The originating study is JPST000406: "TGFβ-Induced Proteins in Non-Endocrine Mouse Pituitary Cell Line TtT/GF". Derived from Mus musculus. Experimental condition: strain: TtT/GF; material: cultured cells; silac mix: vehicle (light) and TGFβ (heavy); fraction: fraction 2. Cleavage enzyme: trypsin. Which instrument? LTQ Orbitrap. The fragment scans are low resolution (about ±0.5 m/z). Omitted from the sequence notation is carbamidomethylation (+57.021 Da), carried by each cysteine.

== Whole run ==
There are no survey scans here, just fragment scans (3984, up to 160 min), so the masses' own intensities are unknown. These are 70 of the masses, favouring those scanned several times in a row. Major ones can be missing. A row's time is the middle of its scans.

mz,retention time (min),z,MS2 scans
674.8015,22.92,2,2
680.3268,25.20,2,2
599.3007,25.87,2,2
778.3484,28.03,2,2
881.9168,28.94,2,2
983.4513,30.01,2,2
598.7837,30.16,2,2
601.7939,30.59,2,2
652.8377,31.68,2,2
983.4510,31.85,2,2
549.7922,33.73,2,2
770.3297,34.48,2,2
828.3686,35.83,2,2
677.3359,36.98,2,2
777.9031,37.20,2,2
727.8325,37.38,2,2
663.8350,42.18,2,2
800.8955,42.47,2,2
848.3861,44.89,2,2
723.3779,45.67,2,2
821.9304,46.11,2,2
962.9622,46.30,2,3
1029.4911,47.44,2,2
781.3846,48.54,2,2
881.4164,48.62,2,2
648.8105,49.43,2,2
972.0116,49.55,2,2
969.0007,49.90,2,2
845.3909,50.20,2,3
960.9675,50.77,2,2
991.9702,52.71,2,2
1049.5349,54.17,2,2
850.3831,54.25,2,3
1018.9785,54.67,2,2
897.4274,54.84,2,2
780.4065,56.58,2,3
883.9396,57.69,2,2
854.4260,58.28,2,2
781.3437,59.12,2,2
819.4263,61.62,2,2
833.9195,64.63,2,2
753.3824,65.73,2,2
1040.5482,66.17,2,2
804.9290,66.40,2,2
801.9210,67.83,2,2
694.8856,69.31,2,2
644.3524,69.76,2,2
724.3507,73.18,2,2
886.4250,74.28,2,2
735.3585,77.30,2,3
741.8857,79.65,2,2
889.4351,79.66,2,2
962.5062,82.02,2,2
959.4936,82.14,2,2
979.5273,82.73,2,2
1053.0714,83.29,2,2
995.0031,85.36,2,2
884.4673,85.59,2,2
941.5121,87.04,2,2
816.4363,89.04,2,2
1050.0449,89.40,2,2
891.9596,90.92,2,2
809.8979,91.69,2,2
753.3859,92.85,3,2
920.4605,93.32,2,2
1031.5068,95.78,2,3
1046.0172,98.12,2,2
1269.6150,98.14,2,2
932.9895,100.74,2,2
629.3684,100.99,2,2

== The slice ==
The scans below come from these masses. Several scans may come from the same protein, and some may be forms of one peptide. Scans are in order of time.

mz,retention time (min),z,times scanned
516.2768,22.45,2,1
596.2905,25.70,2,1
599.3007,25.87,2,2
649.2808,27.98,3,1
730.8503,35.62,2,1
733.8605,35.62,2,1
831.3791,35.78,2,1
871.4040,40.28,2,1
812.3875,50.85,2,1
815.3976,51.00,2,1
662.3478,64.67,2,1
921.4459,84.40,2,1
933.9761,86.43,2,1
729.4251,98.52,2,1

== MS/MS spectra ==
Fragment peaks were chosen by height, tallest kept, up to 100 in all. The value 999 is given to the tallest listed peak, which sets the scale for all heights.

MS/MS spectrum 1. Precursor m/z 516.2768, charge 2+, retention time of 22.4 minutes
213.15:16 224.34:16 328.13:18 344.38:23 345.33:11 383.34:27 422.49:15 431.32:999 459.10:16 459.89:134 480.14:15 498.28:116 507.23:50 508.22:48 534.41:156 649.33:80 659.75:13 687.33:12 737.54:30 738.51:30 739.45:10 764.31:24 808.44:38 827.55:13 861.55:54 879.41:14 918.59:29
Assigned peaks: 383.34 b4; 431.32 y8++; 459.89 y9++; 498.28 b5; 507.23 p-H2O++; 534.41 y5; 649.33 y6; 764.31 y7; 808.44 b8; 918.59 y9
Rank 1: LGPDDPNVAK[Label:13C(6)] - 99%
Source protein: Kinesin light chain (Klc1, A0A5F8MPZ2)

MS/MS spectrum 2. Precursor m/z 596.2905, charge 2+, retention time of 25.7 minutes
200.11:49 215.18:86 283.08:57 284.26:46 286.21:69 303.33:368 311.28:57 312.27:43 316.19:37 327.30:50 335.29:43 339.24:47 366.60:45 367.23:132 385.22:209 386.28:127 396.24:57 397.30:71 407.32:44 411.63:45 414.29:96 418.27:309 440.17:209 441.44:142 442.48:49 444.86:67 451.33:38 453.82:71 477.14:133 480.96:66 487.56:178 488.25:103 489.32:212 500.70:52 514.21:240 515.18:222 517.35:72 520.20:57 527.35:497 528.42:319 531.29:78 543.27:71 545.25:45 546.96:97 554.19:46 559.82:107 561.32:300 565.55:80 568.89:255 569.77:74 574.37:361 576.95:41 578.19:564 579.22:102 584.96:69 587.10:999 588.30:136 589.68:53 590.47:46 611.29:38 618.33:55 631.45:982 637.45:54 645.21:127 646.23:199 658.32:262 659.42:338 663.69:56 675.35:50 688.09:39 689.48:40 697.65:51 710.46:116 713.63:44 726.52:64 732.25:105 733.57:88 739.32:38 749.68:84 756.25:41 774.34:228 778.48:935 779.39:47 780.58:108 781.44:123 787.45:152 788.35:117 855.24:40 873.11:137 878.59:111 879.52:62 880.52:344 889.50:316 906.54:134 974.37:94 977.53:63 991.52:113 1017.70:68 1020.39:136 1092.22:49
Assigned peaks: 215.18 b2; 303.33 y2; 316.19 y6++; 396.24 b4-H2O; 397.30 b4-NH3; 414.29 b4; 418.27 y3; 453.82 y8++; 489.32 y9++; 517.35 y4; 543.27 b5-H2O; 546.96 y10++; 561.32 b5; 574.37 y5; 587.10 p-H2O++; 618.33 b6; 631.45 y6; 658.32 b7-NH3; 675.35 b7; 774.34 b8; 778.48 y7; 779.39 y7 isotope; 889.50 b9; 906.54 y8; 977.53 y9
Rank 1: VDAQFGGVDQR - 99%
Source protein: Tyrosine--tRNA ligase, cytoplasmic (Yars1, Q91WQ3)

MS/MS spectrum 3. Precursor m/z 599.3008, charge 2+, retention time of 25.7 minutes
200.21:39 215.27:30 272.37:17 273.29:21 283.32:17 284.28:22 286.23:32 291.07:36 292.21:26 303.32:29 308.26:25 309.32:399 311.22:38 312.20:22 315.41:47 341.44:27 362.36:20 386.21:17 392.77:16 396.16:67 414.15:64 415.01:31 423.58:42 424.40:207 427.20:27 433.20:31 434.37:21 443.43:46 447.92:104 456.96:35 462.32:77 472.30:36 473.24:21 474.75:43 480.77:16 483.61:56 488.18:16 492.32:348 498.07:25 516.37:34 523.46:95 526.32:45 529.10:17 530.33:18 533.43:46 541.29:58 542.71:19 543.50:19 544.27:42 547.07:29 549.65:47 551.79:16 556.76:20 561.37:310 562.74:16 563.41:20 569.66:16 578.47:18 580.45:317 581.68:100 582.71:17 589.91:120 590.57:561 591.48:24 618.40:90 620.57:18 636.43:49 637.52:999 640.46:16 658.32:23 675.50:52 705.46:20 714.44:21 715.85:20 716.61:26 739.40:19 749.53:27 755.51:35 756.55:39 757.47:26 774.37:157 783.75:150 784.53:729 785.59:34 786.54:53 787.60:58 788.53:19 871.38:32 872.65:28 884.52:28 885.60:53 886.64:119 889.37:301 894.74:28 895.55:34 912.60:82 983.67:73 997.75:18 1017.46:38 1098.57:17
Against scan 2, the neutral mass is about 6.02 Da heavier. Shared peaks include that scan's b2, b5, b6, b7, b8 and b9. Shifted by that mass: scan 2's y2 to 309.32, y3 to 424.40, y4 to 523.46, y5 to 580.45, y6 to 637.52.
Assigned peaks: 215.27 b2; 286.23 b3; 309.32 y2; 424.40 y3; 447.92 y8-H2O++; 492.32 y9++; 523.46 y4; 544.27 b5-NH3; 561.37 b5; 580.45 y5; 590.57 p-H2O++; 618.40 b6; 637.52 y6; 658.32 b7-NH3; 675.50 b7; 756.55 b8-H2O; 774.37 b8; 784.53 y7; 785.59 y7 isotope; 889.37 b9; 895.55 y8-NH3; 912.60 y8; 983.67 y9; 1017.46 b10
Rank 1: VDAQFGGVDQR[Label:13C(6)] - 99%
Source protein: Tyrosine--tRNA ligase, cytoplasmic (Yars1, Q91WQ3)

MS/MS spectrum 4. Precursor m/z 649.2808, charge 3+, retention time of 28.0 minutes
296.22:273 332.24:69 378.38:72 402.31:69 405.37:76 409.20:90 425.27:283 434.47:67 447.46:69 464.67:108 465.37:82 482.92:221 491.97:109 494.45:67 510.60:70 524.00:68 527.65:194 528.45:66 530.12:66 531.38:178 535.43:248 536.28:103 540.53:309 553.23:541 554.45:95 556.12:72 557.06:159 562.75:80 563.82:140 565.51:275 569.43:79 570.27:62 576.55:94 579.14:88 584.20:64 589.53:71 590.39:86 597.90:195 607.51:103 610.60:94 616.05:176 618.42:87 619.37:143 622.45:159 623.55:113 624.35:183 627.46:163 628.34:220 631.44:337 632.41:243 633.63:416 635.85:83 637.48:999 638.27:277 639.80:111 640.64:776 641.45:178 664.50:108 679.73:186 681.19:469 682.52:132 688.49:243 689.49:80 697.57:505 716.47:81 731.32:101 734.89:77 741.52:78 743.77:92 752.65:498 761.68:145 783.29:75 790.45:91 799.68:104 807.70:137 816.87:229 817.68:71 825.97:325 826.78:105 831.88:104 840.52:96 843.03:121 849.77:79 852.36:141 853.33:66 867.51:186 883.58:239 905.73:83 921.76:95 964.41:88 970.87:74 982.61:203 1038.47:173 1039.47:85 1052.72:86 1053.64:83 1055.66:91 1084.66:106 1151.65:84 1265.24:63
Assigned peaks: 296.22 y2; 409.20 b7++; 425.27 y3; 434.47 y7++; 482.92 b8++ or y8-H2O++; 491.97 y8++; 540.53 b9++; 553.23 y4; 565.51 y9++; 569.43 b5; 597.90 b10++; 616.05 y10++; 633.63 b11++; 681.19 y5; 697.57 b12++; 716.47 b6; 752.65 y6 or b13-H2O++; 761.68 b13++; 825.97 b14++; 840.52 y14++; 867.51 y7; 883.58 b15++; 964.41 b8; 982.61 y8
Rank 1: EHSQSFTFDDAQQEDR[Label:13C(6)] - 99%
Source protein: Chaperone Ric-8A (Ric8a, Q3TIR3)

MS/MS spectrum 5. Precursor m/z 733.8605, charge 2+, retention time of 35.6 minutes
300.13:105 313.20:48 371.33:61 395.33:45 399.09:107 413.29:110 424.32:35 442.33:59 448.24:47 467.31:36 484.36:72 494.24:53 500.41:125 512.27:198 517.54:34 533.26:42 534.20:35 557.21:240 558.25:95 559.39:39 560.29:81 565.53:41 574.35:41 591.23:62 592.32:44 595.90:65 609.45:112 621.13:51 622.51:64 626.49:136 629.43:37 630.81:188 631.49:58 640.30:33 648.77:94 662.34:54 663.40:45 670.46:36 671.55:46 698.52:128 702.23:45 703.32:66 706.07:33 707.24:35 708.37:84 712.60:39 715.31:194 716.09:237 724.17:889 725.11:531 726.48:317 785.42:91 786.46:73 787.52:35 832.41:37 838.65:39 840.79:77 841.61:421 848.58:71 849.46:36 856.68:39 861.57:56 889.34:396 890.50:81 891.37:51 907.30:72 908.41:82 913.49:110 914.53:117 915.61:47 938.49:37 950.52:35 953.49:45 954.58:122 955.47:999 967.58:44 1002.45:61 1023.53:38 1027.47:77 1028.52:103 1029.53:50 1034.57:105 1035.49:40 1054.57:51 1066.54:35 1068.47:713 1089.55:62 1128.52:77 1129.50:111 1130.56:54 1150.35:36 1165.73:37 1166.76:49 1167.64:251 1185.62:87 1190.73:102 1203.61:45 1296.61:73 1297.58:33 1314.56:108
Assigned peaks: 300.13 b3; 371.33 a4; 395.33 y3-H2O; 399.09 b4; 413.29 y3; 484.36 a5; 494.24 b5-H2O; 500.41 y4; 512.27 b5; 609.45 b6-NH3; 626.49 b6; 629.43 y5; 708.37 y6-H2O; 726.48 y6; 838.65 b8; 841.61 y7; 938.49 y8-NH3; 950.52 b9-NH3; 955.47 y8; 967.58 b9; 1054.57 b10; 1068.47 y9; 1167.64 y10; 1185.62 b11; 1314.56 b12
Rank 1: VAEVLNDPESMEK[Label:13C(6)] - 99%
Source protein: Kinesin light chain (Klc1, A0A5F8MPZ2)

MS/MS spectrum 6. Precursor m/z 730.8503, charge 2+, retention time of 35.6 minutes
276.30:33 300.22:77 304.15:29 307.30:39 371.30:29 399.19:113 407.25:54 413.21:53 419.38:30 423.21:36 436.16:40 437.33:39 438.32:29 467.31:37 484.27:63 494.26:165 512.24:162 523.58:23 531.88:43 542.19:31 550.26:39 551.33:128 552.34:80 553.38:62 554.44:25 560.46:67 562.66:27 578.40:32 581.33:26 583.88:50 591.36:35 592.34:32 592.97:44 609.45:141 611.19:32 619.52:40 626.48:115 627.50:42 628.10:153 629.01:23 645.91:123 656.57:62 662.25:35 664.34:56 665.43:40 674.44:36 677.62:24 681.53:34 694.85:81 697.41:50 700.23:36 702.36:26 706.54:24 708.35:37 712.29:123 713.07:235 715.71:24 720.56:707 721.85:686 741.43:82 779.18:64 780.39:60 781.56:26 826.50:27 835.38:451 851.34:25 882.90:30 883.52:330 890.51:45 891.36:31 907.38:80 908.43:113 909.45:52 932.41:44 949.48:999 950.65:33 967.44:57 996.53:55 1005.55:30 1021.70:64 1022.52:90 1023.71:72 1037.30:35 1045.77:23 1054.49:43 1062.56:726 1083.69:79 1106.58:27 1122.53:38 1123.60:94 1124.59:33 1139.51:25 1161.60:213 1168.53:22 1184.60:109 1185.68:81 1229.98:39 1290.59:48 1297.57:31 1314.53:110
Relative to scan 5, this peptide measures about 6.02 Da lighter. Shared peaks include scan 5's b3, b4, b5, b6, b9, b10 and b12. Shifted by that mass: that scan's y3 to 407.25, y4 to 494.26, y6 to 720.56, y7 to 835.38, y8 to 949.48.
Assigned peaks: 276.30 y2; 300.22 b3; 371.30 a4; 399.19 b4; 407.25 y3; 484.27 a5; 494.26 y4; 512.24 b5; 609.45 b6-NH3; 626.48 b6; 627.50 b6 isotope; 645.91 y11++; 702.36 y6-H2O; 720.56 y6; 721.85 p-H2O++; 741.43 b7; 835.38 y7; 932.41 y8-NH3; 949.48 y8; 950.65 y8 isotope; 967.44 b9; 1054.49 b10; 1062.56 y9; 1161.60 y10; 1168.53 b11-NH3; 1290.59 y11; 1297.57 b12-NH3; 1314.53 b12
Rank 1: VAEVLNDPESMEK - 99%
Source protein: Kinesin light chain (Klc1, A0A5F8MPZ2)

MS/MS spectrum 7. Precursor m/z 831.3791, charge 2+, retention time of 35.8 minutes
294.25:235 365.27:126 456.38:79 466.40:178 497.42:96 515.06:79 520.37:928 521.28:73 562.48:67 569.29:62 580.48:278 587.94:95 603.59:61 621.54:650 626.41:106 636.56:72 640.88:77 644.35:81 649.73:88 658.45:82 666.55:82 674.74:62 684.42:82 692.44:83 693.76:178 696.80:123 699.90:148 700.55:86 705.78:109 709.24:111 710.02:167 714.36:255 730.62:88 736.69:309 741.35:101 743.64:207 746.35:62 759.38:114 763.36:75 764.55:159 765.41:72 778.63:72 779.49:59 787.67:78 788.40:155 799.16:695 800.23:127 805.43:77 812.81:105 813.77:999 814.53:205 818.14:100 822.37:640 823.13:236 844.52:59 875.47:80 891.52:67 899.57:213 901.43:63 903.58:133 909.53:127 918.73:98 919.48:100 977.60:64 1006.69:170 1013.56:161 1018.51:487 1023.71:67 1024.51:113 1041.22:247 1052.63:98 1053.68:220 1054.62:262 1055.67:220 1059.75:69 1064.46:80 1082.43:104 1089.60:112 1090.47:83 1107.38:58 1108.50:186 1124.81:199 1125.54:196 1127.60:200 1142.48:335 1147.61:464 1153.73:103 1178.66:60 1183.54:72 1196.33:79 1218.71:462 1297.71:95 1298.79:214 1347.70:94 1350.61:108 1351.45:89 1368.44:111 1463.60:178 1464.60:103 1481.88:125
Assigned peaks: 294.25 y2; 365.27 y3; 466.40 y4; 497.42 b6-H2O; 562.48 y5-H2O; 580.48 y5; 626.41 b7-H2O; 644.35 b7; 674.74 y11++; 710.02 y12++; 741.35 b8-H2O; 743.64 y6; 759.38 b8; 822.37 p-H2O++; 891.52 a9; 901.43 b9-H2O; 903.58 y7; 919.48 b9; 1018.51 y8; 1064.46 b10-H2O; 1082.43 b10; 1147.61 y9; 1178.66 b11-H2O; 1218.71 y10; 1297.71 b12; 1347.70 y11; 1350.61 b13-H2O; 1351.45 b13-H2O isotope; 1368.44 b13; 1481.88 b14
Rank 1: GSVAEAEDCYNTALR[Label:13C(6)] - 99%
Source protein: UDP-N-acetylglucosamine--peptide N-acetylglucosaminyltransferase 110 kDa subunit (Ogt, Q8CGY8)

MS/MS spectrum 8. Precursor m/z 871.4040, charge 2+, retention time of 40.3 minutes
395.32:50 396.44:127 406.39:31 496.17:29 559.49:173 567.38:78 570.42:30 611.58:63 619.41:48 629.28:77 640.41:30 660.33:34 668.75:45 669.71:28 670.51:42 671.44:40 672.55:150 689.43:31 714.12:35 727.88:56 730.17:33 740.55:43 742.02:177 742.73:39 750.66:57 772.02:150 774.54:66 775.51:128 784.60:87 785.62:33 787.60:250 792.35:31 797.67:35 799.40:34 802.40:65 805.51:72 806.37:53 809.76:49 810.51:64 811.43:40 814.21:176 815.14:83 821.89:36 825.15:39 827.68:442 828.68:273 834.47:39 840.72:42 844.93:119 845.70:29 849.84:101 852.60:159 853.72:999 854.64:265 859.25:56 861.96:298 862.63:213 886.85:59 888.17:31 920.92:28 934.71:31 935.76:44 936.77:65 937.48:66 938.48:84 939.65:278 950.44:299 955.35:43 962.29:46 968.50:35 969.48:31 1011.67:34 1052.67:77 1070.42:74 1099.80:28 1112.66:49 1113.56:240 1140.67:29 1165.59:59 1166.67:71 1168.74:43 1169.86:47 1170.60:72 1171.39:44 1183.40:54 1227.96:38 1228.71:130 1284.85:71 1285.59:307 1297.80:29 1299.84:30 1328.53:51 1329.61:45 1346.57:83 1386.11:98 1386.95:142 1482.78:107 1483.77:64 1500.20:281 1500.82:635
Assigned peaks: 396.44 y4; 559.49 y5; 672.55 y6; 742.02 y13-H2O++; 774.54 b7-H2O; 775.51 b7-NH3; 787.60 y7; 792.35 b7; 862.63 p-H2O++; 937.48 b8-H2O; 938.48 b8-NH3; 950.44 y8; 1052.67 b9-H2O; 1113.56 y9; 1165.59 b10-H2O; 1166.67 b10-NH3; 1228.71 y10; 1285.59 y11; 1346.57 b11; 1386.95 y12; 1482.78 y13-H2O; 1500.82 y13
Rank 1: IQNTGDYYDLYGGEK[Label:13C(6)] - 99%
Source protein: Tyrosine-protein phosphatase non-receptor type 11 (Ptpn11, P35235)

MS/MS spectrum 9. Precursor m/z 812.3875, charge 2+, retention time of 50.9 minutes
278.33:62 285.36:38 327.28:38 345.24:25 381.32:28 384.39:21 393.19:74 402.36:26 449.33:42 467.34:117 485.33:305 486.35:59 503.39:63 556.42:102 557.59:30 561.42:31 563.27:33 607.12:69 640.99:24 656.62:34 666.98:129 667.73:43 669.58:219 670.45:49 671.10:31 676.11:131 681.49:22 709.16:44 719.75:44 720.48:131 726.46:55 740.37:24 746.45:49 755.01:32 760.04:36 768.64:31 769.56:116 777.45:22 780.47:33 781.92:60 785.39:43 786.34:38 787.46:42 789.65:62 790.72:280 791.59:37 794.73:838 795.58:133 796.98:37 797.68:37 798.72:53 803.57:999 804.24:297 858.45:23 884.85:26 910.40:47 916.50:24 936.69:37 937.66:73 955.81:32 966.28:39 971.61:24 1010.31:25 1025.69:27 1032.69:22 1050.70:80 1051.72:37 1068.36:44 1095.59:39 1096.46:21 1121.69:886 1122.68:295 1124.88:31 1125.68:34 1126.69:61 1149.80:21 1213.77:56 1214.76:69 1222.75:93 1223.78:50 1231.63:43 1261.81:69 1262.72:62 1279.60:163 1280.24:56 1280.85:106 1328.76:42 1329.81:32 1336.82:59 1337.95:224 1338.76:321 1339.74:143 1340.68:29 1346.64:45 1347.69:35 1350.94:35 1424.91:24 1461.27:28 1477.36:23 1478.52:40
Assigned peaks: 278.33 y2; 327.28 b4-H2O; 345.24 b4; 384.39 b5-H2O; 393.19 y3; 402.36 b5; 485.33 b6-H2O; 486.35 b6-H2O isotope; 503.39 b6; 556.42 y4; 557.59 y4 isotope; 666.98 y12-H2O++; 669.58 y5; 670.45 y5 isotope; 676.11 y12++; 780.47 y6-NH3; 797.68 y6; 803.57 p-H2O++; 937.66 b10-H2O; 1050.70 b11-H2O; 1121.69 y9; 1122.68 y9 isotope; 1213.77 b12-H2O; 1214.76 b12-NH3; 1222.75 y10; 1223.78 y10 isotope; 1231.63 b12; 1261.81 y11-H2O; 1279.60 y11; 1328.76 b13-H2O; 1346.64 b13; 1347.69 b13 isotope
Rank 1: DGTAGTPNLQLYDMK - 99%
Source protein: Eukaryotic translation initiation factor 2A (Eif2a, Q8BJW6)

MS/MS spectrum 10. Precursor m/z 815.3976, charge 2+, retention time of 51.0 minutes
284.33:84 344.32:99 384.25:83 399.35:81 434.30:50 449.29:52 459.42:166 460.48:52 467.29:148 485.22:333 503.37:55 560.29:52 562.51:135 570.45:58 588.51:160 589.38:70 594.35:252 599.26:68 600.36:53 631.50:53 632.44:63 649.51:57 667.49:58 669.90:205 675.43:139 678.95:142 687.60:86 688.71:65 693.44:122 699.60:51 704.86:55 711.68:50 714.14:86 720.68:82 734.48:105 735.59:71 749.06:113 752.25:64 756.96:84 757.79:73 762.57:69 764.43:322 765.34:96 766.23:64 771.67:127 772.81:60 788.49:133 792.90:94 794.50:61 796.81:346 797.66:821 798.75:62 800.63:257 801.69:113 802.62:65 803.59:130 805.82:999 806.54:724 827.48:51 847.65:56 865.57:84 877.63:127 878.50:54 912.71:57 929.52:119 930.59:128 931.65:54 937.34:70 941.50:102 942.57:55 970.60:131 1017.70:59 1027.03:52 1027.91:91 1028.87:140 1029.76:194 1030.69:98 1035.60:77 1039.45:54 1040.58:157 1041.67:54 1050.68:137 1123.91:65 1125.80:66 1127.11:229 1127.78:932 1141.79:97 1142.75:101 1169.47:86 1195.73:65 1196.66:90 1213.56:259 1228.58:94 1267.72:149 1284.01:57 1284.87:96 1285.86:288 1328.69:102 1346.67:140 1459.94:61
Relative to scan 9, this peptide measures about 6.02 Da heavier. Recurring here: that scan's b6 and b13. Shifted by that mass: that scan's y2 to 284.33, y3 to 399.35, y4 to 562.51, y5 to 675.43, y6 to 803.59.
Assigned peaks: 284.33 y2; 384.25 b5-H2O; 399.35 y3; 485.22 b6-H2O; 503.37 b6; 562.51 y4; 675.43 y5; 678.95 y12++; 803.59 y6; 806.54 p-H2O++; 827.48 b9; 1050.68 b11-H2O; 1127.78 y9; 1213.56 b12-H2O; 1228.58 y10; 1267.72 y11-H2O; 1285.86 y11; 1328.69 b13-H2O; 1346.67 b13
Rank 1: DGTAGTPNLQLYDMK[Label:13C(6)] - 99%
Source protein: Eukaryotic translation initiation factor 2A (Eif2a, Q8BJW6)

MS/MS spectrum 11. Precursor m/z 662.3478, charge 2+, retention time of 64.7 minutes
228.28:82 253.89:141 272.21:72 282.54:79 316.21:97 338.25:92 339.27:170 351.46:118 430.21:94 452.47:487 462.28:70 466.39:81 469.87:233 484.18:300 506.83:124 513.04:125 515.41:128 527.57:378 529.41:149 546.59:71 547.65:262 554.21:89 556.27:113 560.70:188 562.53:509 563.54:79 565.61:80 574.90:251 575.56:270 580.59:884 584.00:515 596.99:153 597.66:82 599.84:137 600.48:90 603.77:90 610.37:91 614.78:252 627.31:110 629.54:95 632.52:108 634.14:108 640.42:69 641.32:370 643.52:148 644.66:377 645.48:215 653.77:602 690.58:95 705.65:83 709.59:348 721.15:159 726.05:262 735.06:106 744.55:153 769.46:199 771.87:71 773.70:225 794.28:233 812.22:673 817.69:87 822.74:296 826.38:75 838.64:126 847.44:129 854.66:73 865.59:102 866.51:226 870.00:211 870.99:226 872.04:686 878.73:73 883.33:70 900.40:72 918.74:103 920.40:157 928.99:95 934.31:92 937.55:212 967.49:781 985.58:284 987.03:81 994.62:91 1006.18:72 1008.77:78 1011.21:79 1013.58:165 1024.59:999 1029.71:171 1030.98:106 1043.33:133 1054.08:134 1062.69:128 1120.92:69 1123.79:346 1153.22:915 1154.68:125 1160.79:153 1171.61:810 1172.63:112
Assigned peaks: 272.21 a3; 339.27 y2; 452.47 y3; 513.04 y8++; 562.53 y4-H2O or y9++; 580.59 y4; 653.77 p-H2O++; 709.59 y5; 744.55 b7; 822.74 y6; 854.66 b8-H2O; 937.55 y7; 985.58 b9; 1024.59 y8; 1123.79 y9; 1154.68 b10-NH3; 1171.61 b10; 1172.63 b10 isotope
Rank 1: EAVSDLEQLWK[Label:13C(6)] - 99%
Source protein: Signal recognition particle subunit SRP72 (Srp72, F8VQC1)

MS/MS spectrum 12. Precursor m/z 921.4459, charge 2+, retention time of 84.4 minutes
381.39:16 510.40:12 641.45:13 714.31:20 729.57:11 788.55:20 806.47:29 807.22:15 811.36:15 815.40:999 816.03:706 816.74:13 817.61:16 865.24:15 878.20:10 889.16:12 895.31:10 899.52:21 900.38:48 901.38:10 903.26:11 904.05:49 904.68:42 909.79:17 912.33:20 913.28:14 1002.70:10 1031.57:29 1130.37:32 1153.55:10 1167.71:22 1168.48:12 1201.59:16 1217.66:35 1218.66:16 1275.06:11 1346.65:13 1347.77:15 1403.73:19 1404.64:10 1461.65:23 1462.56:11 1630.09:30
Assigned peaks: 788.55 y6; 806.47 y13-H2O++; 815.40 y13++; 899.52 y7-NH3; 1031.57 y8; 1217.66 y9; 1218.66 y9 isotope; 1461.65 b12; 1462.56 b12 isotope
Rank 1: IVPEGEWDQFMESLR[Label:13C(6)] - 99%
Source protein: RNA cytosine C(5)-methyltransferase NSUN2 (Nsun2, Q1HFZ0)

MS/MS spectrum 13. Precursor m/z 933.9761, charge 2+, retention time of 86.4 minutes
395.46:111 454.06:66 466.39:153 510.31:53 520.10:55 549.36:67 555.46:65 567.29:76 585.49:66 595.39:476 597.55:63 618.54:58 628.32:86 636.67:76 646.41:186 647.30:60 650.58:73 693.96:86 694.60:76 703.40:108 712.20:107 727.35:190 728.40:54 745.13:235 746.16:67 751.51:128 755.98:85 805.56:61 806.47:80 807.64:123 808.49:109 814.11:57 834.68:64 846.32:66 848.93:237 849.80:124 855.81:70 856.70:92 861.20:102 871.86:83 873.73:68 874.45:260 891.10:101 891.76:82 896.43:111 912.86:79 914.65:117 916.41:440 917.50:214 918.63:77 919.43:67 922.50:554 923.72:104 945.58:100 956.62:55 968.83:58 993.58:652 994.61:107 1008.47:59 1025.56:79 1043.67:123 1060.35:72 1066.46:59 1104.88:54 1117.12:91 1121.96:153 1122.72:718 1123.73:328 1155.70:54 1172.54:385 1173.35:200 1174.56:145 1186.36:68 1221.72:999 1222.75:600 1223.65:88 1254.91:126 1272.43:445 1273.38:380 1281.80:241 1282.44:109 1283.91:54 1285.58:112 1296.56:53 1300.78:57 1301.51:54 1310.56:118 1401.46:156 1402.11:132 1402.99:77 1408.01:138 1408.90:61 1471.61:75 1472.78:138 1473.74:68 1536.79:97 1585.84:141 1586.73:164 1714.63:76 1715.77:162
Assigned peaks: 395.46 y3; 466.39 y4; 595.39 y5; 628.32 b6-H2O; 646.41 b6; 647.30 b6 isotope; 694.60 y6; 727.35 b7-H2O; 728.40 b7-H2O isotope; 807.64 y7; 848.93 y15++; 874.45 b8; 922.50 y8; 945.58 b9; 993.58 y9; 994.61 y9 isotope; 1060.35 b10; 1122.72 y10; 1123.73 y10 isotope; 1155.70 b11-H2O; 1221.72 y11; 1222.75 y11 isotope; 1272.43 b12; 1273.38 b12 isotope; 1408.01 y13; 1408.90 y13 isotope; 1472.78 b14; 1473.74 b14 isotope; 1536.79 y14; 1585.84 b15; 1586.73 b15 isotope
Rank 1: GLCESVVEADLVEALEK[Label:13C(6)] - 99%
Source protein: Heterogeneous nuclear ribonucleoprotein L-like (Hnrnpll, Q921F4)

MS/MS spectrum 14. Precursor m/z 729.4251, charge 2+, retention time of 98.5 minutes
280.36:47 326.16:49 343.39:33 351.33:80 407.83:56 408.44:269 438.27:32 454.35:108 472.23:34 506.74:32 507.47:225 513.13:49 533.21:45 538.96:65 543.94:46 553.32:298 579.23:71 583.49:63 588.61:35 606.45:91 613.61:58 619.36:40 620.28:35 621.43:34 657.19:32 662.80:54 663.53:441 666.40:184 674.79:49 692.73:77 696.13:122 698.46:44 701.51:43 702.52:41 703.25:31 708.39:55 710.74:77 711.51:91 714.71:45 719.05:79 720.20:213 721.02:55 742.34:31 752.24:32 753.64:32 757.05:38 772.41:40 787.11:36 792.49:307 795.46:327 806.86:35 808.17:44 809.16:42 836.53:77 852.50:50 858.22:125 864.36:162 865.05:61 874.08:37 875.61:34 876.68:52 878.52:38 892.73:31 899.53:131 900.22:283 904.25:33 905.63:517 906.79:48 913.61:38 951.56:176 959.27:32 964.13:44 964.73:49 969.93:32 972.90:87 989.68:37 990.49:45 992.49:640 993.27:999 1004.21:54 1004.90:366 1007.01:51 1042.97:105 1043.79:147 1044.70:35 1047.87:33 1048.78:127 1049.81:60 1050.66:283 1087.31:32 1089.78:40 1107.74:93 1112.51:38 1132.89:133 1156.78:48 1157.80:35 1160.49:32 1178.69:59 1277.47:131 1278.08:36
Assigned peaks: 280.36 y2; 326.16 b3; 351.33 y3; 408.44 y4; 454.35 b4; 507.47 y5; 553.32 b5; 606.45 y6; 663.53 y7; 666.40 b6; 792.49 y8; 795.46 b7; 852.50 b8; 905.63 y9; 906.79 y9 isotope; 951.56 b9; 1004.90 y10; 1050.66 b10; 1107.74 b11; 1132.89 y11; 1178.69 b12
Rank 1: DPLQVLEGVVGAVR[Label:13C(6)] - 98%
Source protein: Neuroblastoma amplified sequence (Nbas, E9Q411)

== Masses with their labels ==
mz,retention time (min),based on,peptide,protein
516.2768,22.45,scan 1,LGPDDPNVAK[Label:13C(6)],Klc1
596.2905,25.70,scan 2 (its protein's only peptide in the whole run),VDAQFGGVDQR,Yars1 (rests on one peptide)
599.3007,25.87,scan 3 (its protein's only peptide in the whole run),VDAQFGGVDQR[Label:13C(6)],Yars1 (rests on one peptide)
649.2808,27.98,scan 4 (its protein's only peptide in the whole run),EHSQSFTFDDAQQEDR[Label:13C(6)],Ric8a (rests on one peptide)
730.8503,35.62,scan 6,VAEVLNDPESMEK,Klc1
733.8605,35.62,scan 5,VAEVLNDPESMEK[Label:13C(6)],Klc1
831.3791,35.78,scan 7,GSVAEAEDCYNTALR[Label:13C(6)],Ogt
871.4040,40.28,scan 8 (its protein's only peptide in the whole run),IQNTGDYYDLYGGEK[Label:13C(6)],Ptpn11 (rests on one peptide)
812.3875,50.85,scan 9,DGTAGTPNLQLYDMK,Eif2a
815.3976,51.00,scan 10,DGTAGTPNLQLYDMK[Label:13C(6)],Eif2a
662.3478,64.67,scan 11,EAVSDLEQLWK[Label:13C(6)],Srp72
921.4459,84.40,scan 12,IVPEGEWDQFMESLR[Label:13C(6)],Nsun2
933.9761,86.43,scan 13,GLCESVVEADLVEALEK[Label:13C(6)],Hnrnpll
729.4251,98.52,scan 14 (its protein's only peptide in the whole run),DPLQVLEGVVGAVR[Label:13C(6)],Nbas (rests on one peptide)

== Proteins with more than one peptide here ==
- Scans 1, 5 and 6: 2 peptides of Kinesin light chain (Klc1, A0A5F8MPZ2). These scans cover residues 373-382 and 506-518 of its 637 residues.